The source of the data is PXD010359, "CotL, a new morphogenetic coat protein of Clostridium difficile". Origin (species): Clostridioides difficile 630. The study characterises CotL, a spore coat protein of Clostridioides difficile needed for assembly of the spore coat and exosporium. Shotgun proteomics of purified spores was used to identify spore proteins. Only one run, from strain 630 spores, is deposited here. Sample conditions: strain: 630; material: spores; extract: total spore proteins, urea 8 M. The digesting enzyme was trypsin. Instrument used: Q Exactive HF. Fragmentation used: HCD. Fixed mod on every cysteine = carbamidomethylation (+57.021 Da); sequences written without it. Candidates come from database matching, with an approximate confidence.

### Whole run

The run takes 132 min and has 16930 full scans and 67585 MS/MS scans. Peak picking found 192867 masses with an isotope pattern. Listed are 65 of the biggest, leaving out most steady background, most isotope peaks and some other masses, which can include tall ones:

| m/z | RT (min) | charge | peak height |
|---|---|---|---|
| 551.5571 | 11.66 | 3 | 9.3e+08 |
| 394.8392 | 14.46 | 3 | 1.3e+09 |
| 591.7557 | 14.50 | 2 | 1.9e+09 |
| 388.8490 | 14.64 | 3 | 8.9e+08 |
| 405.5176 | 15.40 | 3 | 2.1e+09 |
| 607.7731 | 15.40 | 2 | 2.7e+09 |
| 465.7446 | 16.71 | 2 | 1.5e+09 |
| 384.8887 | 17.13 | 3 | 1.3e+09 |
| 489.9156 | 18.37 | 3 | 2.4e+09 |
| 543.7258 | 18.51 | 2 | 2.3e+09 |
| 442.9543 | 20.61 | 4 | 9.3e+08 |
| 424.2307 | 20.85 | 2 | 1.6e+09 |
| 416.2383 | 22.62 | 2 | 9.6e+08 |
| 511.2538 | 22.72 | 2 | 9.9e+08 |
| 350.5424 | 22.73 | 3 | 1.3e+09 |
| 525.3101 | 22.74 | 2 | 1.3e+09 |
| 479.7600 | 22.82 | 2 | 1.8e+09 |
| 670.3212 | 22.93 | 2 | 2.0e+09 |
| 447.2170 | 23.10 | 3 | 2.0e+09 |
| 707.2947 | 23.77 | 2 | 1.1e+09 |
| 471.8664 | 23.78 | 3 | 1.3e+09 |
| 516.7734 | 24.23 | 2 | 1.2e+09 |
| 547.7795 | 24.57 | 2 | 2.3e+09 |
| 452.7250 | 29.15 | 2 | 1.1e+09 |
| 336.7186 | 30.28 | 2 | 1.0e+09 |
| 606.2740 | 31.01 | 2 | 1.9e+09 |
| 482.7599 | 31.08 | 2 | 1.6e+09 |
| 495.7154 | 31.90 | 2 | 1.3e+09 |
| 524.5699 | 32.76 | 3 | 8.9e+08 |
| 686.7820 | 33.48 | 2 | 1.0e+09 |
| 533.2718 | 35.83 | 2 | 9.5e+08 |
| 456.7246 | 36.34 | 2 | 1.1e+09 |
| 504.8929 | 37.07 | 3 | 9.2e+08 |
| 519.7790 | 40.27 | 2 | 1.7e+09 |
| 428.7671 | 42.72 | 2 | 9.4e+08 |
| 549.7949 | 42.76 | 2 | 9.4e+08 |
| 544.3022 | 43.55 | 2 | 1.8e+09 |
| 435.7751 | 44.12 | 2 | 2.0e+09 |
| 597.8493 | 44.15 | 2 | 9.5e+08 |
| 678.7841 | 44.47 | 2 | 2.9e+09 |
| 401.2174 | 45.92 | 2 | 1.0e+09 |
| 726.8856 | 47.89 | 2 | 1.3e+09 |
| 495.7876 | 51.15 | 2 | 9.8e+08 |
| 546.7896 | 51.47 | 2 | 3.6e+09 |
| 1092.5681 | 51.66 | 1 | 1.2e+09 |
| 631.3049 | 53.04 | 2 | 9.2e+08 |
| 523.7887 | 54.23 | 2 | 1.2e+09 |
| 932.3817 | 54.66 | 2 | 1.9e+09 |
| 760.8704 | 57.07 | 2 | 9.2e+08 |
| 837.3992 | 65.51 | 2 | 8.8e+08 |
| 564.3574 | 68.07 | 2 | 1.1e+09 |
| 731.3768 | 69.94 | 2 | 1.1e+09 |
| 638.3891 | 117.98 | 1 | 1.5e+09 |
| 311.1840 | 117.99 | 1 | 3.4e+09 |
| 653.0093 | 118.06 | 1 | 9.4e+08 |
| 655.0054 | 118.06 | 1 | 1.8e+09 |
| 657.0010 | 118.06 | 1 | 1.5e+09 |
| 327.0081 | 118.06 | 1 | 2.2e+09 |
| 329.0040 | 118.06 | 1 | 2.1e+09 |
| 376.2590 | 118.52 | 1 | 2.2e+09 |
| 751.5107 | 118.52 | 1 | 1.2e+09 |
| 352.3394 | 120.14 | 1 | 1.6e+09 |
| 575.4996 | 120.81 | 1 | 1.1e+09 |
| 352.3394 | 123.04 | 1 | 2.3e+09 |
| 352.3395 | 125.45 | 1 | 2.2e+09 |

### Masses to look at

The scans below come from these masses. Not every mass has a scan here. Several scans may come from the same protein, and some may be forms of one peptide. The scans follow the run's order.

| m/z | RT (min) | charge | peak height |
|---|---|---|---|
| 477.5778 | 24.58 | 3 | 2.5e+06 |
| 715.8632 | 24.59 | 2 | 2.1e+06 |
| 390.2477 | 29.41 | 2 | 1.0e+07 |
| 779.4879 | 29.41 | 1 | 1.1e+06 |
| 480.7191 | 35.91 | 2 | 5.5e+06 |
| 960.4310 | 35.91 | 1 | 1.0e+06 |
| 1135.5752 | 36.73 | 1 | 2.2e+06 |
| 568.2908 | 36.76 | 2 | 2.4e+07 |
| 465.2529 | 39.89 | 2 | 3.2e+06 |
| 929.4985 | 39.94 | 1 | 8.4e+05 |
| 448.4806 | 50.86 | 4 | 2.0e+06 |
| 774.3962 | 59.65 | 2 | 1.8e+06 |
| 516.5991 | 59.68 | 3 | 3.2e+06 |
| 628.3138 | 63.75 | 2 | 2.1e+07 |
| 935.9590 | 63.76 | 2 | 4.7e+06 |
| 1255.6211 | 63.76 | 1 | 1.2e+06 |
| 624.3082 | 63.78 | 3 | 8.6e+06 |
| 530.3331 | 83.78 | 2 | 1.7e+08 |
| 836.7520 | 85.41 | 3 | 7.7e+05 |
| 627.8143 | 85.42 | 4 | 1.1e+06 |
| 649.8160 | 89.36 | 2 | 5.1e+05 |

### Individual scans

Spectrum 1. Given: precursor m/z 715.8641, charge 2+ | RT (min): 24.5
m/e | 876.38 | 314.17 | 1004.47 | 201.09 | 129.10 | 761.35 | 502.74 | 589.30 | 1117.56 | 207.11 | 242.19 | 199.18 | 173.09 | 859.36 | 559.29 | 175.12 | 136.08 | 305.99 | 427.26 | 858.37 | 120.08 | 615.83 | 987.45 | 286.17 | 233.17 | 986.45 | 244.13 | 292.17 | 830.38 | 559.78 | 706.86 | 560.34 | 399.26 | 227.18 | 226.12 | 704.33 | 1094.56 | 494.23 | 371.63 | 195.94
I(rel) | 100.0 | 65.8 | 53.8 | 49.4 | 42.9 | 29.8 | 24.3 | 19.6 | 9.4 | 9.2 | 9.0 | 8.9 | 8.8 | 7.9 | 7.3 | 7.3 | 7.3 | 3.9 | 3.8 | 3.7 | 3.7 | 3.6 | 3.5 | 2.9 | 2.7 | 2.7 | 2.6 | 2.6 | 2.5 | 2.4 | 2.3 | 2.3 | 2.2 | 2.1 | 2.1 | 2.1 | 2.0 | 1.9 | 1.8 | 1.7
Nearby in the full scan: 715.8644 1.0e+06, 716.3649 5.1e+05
Match: AELIKN[Deamidated]GDNSVNR - 0.99
From: Membrane protein (CD630_19290, Q187N8)
Labelled peaks: y8 = 876.38, b3 = 314.17, y9 = 1004.47, b2 = 201.09, y7 = 761.35, y9++ = 502.74, y5 = 589.30, y10 = 1117.56, internal IK = 242.19, internal LI-CO = 199.18, a2 = 173.09, y8-NH3 = 859.36, y10++ = 559.29, y1 = 175.12, b4 = 427.26, y8-H2O = 858.37, y11++ = 615.83, y9-NH3 = 987.45, a3 = 286.17, internal KN[Deamidated] = 244.13, parent-H2O++ = 706.86, a4 = 399.26, internal LI = 227.18, y6 = 704.33, y9-NH3++ = 494.23

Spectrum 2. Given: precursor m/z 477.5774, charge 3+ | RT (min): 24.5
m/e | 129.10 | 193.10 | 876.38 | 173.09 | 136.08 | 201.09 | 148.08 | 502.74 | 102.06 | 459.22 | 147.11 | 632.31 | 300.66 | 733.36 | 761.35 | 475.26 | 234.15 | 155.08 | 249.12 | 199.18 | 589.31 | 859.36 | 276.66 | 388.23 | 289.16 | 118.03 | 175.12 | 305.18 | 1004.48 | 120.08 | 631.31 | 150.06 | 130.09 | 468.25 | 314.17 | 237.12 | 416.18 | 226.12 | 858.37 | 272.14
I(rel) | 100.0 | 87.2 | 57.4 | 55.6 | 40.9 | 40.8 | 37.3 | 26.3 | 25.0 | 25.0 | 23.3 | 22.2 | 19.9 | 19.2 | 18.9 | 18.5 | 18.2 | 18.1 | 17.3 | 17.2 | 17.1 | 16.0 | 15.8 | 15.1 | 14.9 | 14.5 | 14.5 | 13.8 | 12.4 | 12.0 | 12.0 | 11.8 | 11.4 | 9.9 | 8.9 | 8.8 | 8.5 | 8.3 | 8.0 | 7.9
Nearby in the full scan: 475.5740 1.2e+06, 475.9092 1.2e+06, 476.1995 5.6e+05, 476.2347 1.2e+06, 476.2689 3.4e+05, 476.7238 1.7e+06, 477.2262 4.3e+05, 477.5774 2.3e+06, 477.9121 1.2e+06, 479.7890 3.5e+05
Same neutral mass as scan 1, at another charge and at about the same time. The peaks in common include that scan's b2, b3, y1, y5, y7, y8, y9 and y9++.
Match: AELIKN[Deamidated]GDNSVNR - 0.99
From: Membrane protein (CD630_19290, Q187N8)
Labelled peaks: y8 = 876.38, a2 = 173.09, b2 = 201.09, y9++ = 502.74, imm. E = 102.06, y7 = 761.35, y4 = 475.26, y5 = 589.31, y8-NH3 = 859.36, y3 = 388.23, y2 = 289.16, y1 = 175.12, y9 = 1004.48, b3 = 314.17, y8-H2O = 858.37, y2-NH3 = 272.14

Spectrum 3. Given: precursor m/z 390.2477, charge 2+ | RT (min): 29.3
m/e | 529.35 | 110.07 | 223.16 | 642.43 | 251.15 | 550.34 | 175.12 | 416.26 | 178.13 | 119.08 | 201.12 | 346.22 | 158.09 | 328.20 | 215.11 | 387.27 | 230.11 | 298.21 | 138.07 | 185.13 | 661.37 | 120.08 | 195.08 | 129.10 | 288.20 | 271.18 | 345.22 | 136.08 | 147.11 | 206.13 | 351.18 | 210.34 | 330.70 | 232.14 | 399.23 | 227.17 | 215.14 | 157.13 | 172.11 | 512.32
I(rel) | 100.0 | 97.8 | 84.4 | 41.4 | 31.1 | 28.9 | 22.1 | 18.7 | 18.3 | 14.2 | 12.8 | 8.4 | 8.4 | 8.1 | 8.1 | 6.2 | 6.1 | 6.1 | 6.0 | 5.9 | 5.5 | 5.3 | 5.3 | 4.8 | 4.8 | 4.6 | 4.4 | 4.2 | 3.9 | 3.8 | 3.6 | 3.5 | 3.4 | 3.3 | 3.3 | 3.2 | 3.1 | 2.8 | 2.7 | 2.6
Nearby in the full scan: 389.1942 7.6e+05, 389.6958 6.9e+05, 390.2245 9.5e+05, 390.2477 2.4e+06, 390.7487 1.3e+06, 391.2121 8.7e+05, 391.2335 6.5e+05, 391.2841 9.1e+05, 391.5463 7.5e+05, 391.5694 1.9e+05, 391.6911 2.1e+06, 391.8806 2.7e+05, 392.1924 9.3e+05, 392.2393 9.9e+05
Match: HIIAIGR - 0.99
From: Membrane protein (CD630_19290, Q187N8)
Labelled peaks: y5 = 529.35, imm. H = 110.07, a2 = 223.16, y6 = 642.43, b2 = 251.15, y1 = 175.12, y4 = 416.26, b3-H2O = 346.22, y1-NH3 = 158.09, y3-NH3 = 328.20, y2-NH3 = 215.11, internal IIA = 298.21, internal IA = 185.13, y3 = 345.22, y2 = 232.14, y4-NH3 = 399.23, internal II = 227.17, internal IA-CO = 157.13, y5-NH3 = 512.32

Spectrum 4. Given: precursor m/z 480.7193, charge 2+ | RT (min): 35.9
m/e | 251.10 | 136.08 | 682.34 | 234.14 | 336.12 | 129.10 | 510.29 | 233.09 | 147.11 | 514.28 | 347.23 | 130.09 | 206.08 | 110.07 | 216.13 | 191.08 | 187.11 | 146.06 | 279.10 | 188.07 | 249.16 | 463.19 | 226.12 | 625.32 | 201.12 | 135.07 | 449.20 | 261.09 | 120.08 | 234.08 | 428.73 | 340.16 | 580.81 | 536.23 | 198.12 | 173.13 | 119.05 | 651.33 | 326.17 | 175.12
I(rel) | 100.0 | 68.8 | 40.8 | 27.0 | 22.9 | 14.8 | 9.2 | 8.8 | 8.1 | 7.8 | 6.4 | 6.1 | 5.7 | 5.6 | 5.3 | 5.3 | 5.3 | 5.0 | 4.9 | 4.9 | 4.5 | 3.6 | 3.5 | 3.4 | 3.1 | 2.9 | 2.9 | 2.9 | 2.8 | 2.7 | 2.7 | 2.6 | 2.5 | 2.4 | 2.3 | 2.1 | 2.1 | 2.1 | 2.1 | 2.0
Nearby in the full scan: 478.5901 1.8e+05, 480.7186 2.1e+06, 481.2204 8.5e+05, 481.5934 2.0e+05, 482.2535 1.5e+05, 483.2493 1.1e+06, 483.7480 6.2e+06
Match: DYGDYISK - 0.99
From: Membrane protein (CD630_19290, Q187N8)
Labelled peaks: a2 = 251.10, imm. Y = 136.08, y6 = 682.34, y2 = 234.14, b3 = 336.12, y1-H2O = 129.10, y4 = 510.29, y1 = 147.11, y3 = 347.23, y1-NH3 = 130.09, y2-H2O = 216.13, b2 = 279.10, y5 = 625.32, internal IS = 201.12, internal GDYI = 449.20, b2-H2O = 261.09, internal IS-CO = 173.13

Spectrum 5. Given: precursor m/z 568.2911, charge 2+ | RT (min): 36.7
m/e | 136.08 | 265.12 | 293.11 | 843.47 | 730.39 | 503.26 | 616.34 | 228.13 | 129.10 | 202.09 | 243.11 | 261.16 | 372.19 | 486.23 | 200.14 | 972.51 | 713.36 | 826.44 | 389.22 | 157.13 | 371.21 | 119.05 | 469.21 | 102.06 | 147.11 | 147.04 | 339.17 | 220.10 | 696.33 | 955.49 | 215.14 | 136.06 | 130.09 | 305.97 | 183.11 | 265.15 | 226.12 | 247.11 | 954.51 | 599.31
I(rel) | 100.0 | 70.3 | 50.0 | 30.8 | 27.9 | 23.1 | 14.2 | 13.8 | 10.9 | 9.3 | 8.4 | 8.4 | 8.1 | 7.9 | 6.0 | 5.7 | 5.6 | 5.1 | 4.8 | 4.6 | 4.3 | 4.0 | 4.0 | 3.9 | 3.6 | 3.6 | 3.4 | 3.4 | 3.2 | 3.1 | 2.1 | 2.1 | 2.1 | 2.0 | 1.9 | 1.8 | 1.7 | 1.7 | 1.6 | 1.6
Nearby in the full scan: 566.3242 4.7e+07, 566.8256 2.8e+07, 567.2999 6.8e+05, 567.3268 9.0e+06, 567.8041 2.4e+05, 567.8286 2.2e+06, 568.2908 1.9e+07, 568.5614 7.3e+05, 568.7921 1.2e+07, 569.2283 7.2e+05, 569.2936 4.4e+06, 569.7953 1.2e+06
Match: YEININQNK - 0.99
From: Membrane protein (CD630_19290, Q187N8)
Labelled peaks: imm. Y = 136.08, a2 = 265.12, b2 = 293.11, y7 = 843.47, y6 = 730.39, y4 = 503.26, y5 = 616.34, internal IN = 228.13, y1-H2O = 129.10, internal NQ = 243.11, y2 = 261.16, y3-NH3 = 372.19, y4-NH3 = 486.23, internal IN-CO = 200.14, y8 = 972.51, y6-NH3 = 713.36, y7-NH3 = 826.44, y3 = 389.22, y3-H2O = 371.21, imm. E = 102.06, y1 = 147.11, y8-NH3 = 955.49, y1-NH3 = 130.09, y8-H2O = 954.51, y5-NH3 = 599.31

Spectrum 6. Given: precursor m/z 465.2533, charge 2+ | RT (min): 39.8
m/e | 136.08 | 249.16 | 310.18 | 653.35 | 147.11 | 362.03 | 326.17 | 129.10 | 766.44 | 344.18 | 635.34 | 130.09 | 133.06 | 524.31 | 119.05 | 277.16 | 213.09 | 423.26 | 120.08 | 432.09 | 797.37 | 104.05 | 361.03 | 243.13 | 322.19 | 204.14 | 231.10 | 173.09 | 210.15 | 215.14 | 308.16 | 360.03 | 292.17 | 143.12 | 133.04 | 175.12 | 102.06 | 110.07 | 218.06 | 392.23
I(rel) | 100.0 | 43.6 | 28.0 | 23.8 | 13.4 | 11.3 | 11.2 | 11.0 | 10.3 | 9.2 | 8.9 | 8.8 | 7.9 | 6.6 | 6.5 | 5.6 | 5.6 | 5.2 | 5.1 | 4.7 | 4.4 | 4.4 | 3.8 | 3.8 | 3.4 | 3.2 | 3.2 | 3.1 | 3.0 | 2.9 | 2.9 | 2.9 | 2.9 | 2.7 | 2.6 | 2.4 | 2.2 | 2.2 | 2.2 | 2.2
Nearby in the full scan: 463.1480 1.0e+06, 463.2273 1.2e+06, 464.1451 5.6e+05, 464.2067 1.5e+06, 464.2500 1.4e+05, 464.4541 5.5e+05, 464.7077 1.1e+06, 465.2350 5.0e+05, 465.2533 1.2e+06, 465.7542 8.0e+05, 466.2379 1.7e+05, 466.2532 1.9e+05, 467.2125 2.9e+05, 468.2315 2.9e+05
Match: YIETIYK - 0.99
From: Membrane protein (CD630_19290, Q187N8)
Labelled peaks: imm. Y = 136.08, a2 = 249.16, y2 = 310.18, y5 = 653.35, y1 = 147.11, internal IET-H2O = 326.17, y1-H2O = 129.10, y6 = 766.44, internal IET = 344.18, y5-H2O = 635.34, y1-NH3 = 130.09, y4 = 524.31, b2 = 277.16, internal ET-H2O = 213.09, y3 = 423.26, internal IE = 243.13, internal ET = 231.10, internal TI = 215.14, y2-H2O = 292.17, imm. E = 102.06

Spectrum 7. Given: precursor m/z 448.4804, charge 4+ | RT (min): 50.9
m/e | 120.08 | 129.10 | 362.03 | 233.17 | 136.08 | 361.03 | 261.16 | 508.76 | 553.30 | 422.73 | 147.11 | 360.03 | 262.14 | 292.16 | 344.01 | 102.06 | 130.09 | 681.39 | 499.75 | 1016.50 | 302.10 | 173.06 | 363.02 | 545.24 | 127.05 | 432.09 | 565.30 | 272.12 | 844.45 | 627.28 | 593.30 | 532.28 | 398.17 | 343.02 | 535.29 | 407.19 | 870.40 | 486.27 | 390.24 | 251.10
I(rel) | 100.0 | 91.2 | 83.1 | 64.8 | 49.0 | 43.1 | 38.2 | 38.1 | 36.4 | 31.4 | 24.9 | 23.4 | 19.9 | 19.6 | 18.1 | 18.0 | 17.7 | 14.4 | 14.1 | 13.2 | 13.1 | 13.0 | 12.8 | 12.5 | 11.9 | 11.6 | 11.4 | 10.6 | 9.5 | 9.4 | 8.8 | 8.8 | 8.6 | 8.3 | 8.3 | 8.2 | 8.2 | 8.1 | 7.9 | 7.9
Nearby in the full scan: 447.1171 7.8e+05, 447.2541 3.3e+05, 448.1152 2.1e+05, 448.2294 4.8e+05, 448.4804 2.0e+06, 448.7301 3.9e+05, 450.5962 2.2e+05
Match: FIVGDEIGDYKYKDK isolated at M+1 - 0.99
From: Membrane protein (CD630_19290, Q187N8)
Labelled peaks: imm. F = 120.08, y1-H2O = 129.10, a2 = 233.17, imm. Y = 136.08, b2 = 261.16, y8++ = 508.76, y4 = 553.30, y6++ = 422.73, y1 = 147.11, y2 = 262.14, internal YK = 292.16, imm. E = 102.06, y1-NH3 = 130.09, y5 = 681.39, y8-H2O++ = 499.75, y8 = 1016.50, internal GDE = 302.10, internal GD = 173.06, y9++ = 565.30, internal VGD = 272.12, y6 = 844.45, b5 = 532.28, y4-H2O = 535.29, internal DYK = 407.19, y3 = 390.24

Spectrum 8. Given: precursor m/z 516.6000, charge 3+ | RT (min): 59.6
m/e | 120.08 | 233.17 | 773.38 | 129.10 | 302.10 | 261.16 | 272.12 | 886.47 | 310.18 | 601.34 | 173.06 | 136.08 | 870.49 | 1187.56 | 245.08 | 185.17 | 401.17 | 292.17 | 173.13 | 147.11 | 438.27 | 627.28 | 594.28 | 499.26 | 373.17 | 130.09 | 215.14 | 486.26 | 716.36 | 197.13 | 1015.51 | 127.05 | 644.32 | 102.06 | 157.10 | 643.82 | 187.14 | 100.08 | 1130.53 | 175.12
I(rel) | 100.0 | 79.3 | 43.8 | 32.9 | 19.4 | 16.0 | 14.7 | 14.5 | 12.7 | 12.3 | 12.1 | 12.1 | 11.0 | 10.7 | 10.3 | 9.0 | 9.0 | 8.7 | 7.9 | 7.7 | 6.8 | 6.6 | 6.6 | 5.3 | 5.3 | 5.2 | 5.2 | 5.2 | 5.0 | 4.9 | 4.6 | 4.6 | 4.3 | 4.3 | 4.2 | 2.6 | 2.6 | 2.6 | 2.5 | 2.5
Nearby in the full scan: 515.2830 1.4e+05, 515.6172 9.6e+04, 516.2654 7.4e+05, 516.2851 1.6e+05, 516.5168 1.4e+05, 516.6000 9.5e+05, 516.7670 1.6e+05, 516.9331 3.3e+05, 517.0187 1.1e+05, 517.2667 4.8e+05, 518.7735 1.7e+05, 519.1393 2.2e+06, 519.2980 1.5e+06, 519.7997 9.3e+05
Match: FIVGDEIGDYKYK isolated at M+1 - 0.99
From: Membrane protein (CD630_19290, Q187N8)
Labelled peaks: imm. F = 120.08, a2 = 233.17, y6 = 773.38, y1-H2O = 129.10, internal GDE = 302.10, b2 = 261.16, internal VGD = 272.12, y7 = 886.47, y2 = 310.18, y4 = 601.34, internal GD = 173.06, imm. Y = 136.08, y10 = 1187.56, internal DE = 245.08, internal VGDE = 401.17, y2-H2O = 292.17, y1 = 147.11, y3 = 438.27, y10++ = 594.28, y1-NH3 = 130.09, y5 = 716.36, y8 = 1015.51, y11++ 13C = 644.32, imm. E = 102.06, internal VG = 157.10, y11++ = 643.82, y9 = 1130.53

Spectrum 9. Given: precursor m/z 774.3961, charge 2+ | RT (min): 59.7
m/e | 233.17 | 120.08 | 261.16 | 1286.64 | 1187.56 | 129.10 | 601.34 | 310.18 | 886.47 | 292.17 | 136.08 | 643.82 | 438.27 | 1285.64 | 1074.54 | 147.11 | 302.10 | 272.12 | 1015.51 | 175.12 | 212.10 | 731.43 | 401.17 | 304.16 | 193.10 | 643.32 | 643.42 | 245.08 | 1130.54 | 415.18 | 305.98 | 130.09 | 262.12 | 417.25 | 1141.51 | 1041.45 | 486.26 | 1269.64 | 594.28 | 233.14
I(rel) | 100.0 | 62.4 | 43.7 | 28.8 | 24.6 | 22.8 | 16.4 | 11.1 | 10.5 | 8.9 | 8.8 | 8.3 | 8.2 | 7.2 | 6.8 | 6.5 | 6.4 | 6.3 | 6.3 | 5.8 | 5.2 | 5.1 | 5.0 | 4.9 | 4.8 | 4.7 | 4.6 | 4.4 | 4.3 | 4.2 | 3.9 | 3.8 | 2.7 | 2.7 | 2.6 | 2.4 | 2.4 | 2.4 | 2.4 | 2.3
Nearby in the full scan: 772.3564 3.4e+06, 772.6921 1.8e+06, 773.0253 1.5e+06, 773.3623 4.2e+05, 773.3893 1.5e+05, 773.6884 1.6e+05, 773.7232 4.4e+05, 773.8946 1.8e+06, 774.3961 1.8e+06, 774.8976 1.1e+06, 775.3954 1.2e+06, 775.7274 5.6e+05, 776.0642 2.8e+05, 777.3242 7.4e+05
Match: FIVGDEIGDYKYK isolated at M+1 - 0.99
From: Membrane protein (CD630_19290, Q187N8)
Labelled peaks: a2 = 233.17, imm. F = 120.08, b2 = 261.16, y11 = 1286.64, y10 = 1187.56, y1-H2O = 129.10, y4 = 601.34, y2 = 310.18, y7 = 886.47, y2-H2O = 292.17, imm. Y = 136.08, y11++ = 643.82, y3 = 438.27, y1 = 147.11, internal GDE = 302.10, internal VGD = 272.12, y8 = 1015.51, internal VGDE = 401.17, internal DE = 245.08, y9 = 1130.54, internal GDEI = 415.18, y1-NH3 = 130.09, b4 = 417.25, y10++ = 594.28

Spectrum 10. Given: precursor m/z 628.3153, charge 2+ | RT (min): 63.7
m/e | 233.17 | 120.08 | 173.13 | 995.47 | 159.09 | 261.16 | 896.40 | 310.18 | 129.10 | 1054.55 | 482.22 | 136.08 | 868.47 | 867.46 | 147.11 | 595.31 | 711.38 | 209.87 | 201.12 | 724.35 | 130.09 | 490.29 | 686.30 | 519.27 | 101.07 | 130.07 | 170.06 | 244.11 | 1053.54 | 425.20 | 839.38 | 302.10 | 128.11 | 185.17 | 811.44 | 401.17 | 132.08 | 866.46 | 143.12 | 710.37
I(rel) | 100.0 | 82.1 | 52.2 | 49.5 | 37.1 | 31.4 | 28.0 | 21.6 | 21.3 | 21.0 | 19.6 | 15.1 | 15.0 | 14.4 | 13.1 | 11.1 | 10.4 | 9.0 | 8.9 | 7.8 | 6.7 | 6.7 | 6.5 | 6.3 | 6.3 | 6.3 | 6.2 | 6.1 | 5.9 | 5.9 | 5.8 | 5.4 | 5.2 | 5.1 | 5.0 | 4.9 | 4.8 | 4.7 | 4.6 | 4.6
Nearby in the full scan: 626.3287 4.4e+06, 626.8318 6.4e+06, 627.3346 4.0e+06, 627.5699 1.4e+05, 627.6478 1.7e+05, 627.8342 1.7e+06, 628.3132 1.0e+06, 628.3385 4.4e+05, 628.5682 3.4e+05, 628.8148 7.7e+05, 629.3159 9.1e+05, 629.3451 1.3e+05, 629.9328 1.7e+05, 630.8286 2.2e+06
Match: FIVGDEIGDYK - 0.99
From: Membrane protein (CD630_19290, Q187N8)
Labelled peaks: a2 = 233.17, imm. F = 120.08, y9 = 995.47, b2 = 261.16, y8 = 896.40, y2 = 310.18, y1-H2O = 129.10, y4 = 482.22, imm. Y = 136.08, y1 = 147.11, y5 = 595.31, y6 = 724.35, y1-NH3 = 130.09, y3 = 425.20, y7 = 839.38, internal GDE = 302.10, internal VGDE = 401.17

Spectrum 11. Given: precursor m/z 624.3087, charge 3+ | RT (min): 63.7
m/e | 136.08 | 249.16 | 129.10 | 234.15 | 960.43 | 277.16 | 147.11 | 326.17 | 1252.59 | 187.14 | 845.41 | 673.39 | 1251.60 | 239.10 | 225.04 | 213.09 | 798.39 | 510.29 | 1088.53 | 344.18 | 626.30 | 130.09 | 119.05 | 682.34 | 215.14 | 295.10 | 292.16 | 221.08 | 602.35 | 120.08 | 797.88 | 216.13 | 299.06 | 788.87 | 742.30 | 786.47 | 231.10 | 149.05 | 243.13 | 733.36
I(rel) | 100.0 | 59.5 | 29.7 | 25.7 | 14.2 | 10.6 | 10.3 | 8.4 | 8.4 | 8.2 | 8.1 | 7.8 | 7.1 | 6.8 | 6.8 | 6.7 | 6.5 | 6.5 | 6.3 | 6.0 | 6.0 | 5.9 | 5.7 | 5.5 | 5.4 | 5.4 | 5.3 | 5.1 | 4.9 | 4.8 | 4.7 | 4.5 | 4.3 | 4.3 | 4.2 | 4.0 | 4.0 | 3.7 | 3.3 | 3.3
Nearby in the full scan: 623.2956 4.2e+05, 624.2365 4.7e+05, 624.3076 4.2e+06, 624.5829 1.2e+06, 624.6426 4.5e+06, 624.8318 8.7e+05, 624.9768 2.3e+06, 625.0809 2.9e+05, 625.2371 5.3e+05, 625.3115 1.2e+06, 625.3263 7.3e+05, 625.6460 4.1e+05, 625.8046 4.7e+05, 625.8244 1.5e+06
Compared with scan 4, this peptide measures about 910.48 Da heavier. Shared peaks include that scan's y1, y2, y4 and y6.
Match: YIETIYKDYGDYISK - 0.99
From: Membrane protein (CD630_19290, Q187N8)
Labelled peaks: imm. Y = 136.08, a2 = 249.16, y1-H2O = 129.10, y2 = 234.15, y8 = 960.43, b2 = 277.16, y1 = 147.11, internal IET-H2O = 326.17, internal TI-CO = 187.14, y7 = 845.41, y10 = 1251.60, internal ET-H2O = 213.09, y13++ 13C = 798.39, y4 = 510.29, y9 = 1088.53, internal IET = 344.18, y10++ = 626.30, y1-NH3 = 130.09, y6 = 682.34, internal TI = 215.14, internal YK = 292.16, y13++ = 797.88, y2-H2O = 216.13, y13-H2O++ = 788.87, internal ET = 231.10, internal IE = 243.13, y12++ = 733.36

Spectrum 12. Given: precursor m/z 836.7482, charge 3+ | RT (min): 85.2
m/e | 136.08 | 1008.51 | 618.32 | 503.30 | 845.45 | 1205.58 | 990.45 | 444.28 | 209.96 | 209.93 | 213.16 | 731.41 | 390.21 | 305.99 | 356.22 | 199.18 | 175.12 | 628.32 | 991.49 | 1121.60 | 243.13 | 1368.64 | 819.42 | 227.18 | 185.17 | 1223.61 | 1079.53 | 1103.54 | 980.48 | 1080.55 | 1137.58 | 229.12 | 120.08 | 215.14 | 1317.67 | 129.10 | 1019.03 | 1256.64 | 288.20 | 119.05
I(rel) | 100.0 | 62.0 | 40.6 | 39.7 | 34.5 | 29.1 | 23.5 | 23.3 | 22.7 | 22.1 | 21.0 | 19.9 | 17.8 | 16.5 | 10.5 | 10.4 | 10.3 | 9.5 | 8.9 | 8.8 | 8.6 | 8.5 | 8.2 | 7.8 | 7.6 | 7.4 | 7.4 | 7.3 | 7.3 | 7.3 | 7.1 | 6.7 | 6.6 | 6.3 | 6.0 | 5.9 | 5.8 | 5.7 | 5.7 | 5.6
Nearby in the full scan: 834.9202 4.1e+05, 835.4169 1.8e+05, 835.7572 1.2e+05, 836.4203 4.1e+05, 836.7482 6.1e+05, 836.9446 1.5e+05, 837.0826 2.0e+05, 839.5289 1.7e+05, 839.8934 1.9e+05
Match: IVIEGHTDDVGSYIYNLDLSQR isolated at M+1 - 0.99
From: Membrane protein (CD630_19290, Q187N8)
Labelled peaks: imm. Y = 136.08, y8 = 1008.51, y5 = 618.32, y4 = 503.30, y7 = 845.45, b12-H2O = 1205.58, b2 = 213.16, y6 = 731.41, y3 = 390.21, y1 = 175.12, y8-NH3 = 991.49, y9 = 1121.60, internal IE = 243.13, b13-H2O = 1368.64, a2 = 185.17, b10 = 1079.53, b9 = 980.48, internal LD = 229.12, internal IE-CO = 215.14

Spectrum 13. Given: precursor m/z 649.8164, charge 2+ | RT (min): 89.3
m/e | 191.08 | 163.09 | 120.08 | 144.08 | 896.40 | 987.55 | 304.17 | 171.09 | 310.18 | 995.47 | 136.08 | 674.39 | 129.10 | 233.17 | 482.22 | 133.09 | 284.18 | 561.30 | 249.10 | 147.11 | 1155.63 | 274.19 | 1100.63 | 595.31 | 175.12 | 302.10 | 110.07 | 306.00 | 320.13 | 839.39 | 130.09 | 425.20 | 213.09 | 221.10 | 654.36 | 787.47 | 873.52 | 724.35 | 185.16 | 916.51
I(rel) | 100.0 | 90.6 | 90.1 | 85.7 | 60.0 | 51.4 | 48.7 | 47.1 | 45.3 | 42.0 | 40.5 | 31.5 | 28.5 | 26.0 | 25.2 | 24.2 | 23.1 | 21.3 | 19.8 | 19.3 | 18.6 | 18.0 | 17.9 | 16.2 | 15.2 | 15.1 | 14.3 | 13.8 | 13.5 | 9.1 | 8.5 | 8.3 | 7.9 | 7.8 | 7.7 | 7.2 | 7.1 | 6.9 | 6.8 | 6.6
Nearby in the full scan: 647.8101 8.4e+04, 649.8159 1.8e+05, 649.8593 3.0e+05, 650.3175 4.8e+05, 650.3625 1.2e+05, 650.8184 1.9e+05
Against scan 10, the neutral mass is about 43.00 Da heavier. The peaks in common include that scan's y2, y3, y4, y5, y6, y7, y8 and y9. Moved by the same mass: that scan's b2 to 304.17.
Match: [Carbamyl]-FIVGDEIGDYK - 0.90
From: Membrane protein (CD630_19290, Q187N8)
Labelled peaks: b1 = 191.08, a1 = 163.09, imm. F = 120.08, y8 = 896.40, b2 = 304.17, y2 = 310.18, y9 = 995.47, imm. Y = 136.08, y1-H2O = 129.10, y4 = 482.22, y1 = 147.11, y5 = 595.31, internal GDE = 302.10, y7 = 839.39, y1-NH3 = 130.09, y3 = 425.20, y6 = 724.35

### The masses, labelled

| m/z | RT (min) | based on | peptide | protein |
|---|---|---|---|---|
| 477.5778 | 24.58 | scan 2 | AELIKN[Deamidated]GDNSVNR | Membrane protein (Q187N8) |
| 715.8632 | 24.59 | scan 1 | AELIKN[Deamidated]GDNSVNR | Membrane protein (Q187N8) |
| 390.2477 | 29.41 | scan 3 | HIIAIGR | Membrane protein (Q187N8) |
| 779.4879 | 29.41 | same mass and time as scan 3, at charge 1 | HIIAIGR | Membrane protein (Q187N8) |
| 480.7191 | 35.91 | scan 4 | DYGDYISK | Membrane protein (Q187N8) |
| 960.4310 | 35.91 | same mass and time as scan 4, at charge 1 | DYGDYISK | Membrane protein (Q187N8) |
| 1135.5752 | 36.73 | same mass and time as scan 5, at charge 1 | YEININQNK | Membrane protein (Q187N8) |
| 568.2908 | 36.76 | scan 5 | YEININQNK | Membrane protein (Q187N8) |
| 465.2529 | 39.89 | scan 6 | YIETIYK | Membrane protein (Q187N8) |
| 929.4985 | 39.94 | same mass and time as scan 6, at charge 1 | YIETIYK | Membrane protein (Q187N8) |
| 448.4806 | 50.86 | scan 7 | FIVGDEIGDYKYKDK isolated at M+1 | Membrane protein (Q187N8) |
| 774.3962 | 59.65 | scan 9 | FIVGDEIGDYKYK isolated at M+1 | Membrane protein (Q187N8) |
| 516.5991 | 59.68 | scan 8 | FIVGDEIGDYKYK isolated at M+1 | Membrane protein (Q187N8) |
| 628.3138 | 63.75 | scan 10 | FIVGDEIGDYK | Membrane protein (Q187N8) |
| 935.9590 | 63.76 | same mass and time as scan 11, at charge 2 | YIETIYKDYGDYISK | Membrane protein (Q187N8) |
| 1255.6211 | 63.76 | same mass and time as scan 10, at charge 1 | FIVGDEIGDYK | Membrane protein (Q187N8) |
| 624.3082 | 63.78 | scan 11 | YIETIYKDYGDYISK | Membrane protein (Q187N8) |
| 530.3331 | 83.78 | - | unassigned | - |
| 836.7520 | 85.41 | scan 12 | IVIEGHTDDVGSYIYNLDLSQR isolated at M+1 | Membrane protein (Q187N8) |
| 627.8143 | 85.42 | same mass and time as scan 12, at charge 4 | IVIEGHTDDVGSYIYNLDLSQR isolated at M+1 | Membrane protein (Q187N8) |
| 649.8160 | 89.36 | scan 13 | [Carbamyl]-FIVGDEIGDYK | Membrane protein (Q187N8) |

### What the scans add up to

- Scans 1, 2, 3, 4, 5, 6, 7, 8, 9, 10, 11, 12 and 13: 10 peptides of Membrane protein (CD630_19290, Q187N8). These scans cover residues 109-145, 153-167, 171-177, 180-192 and 202-210 of its 210 residues.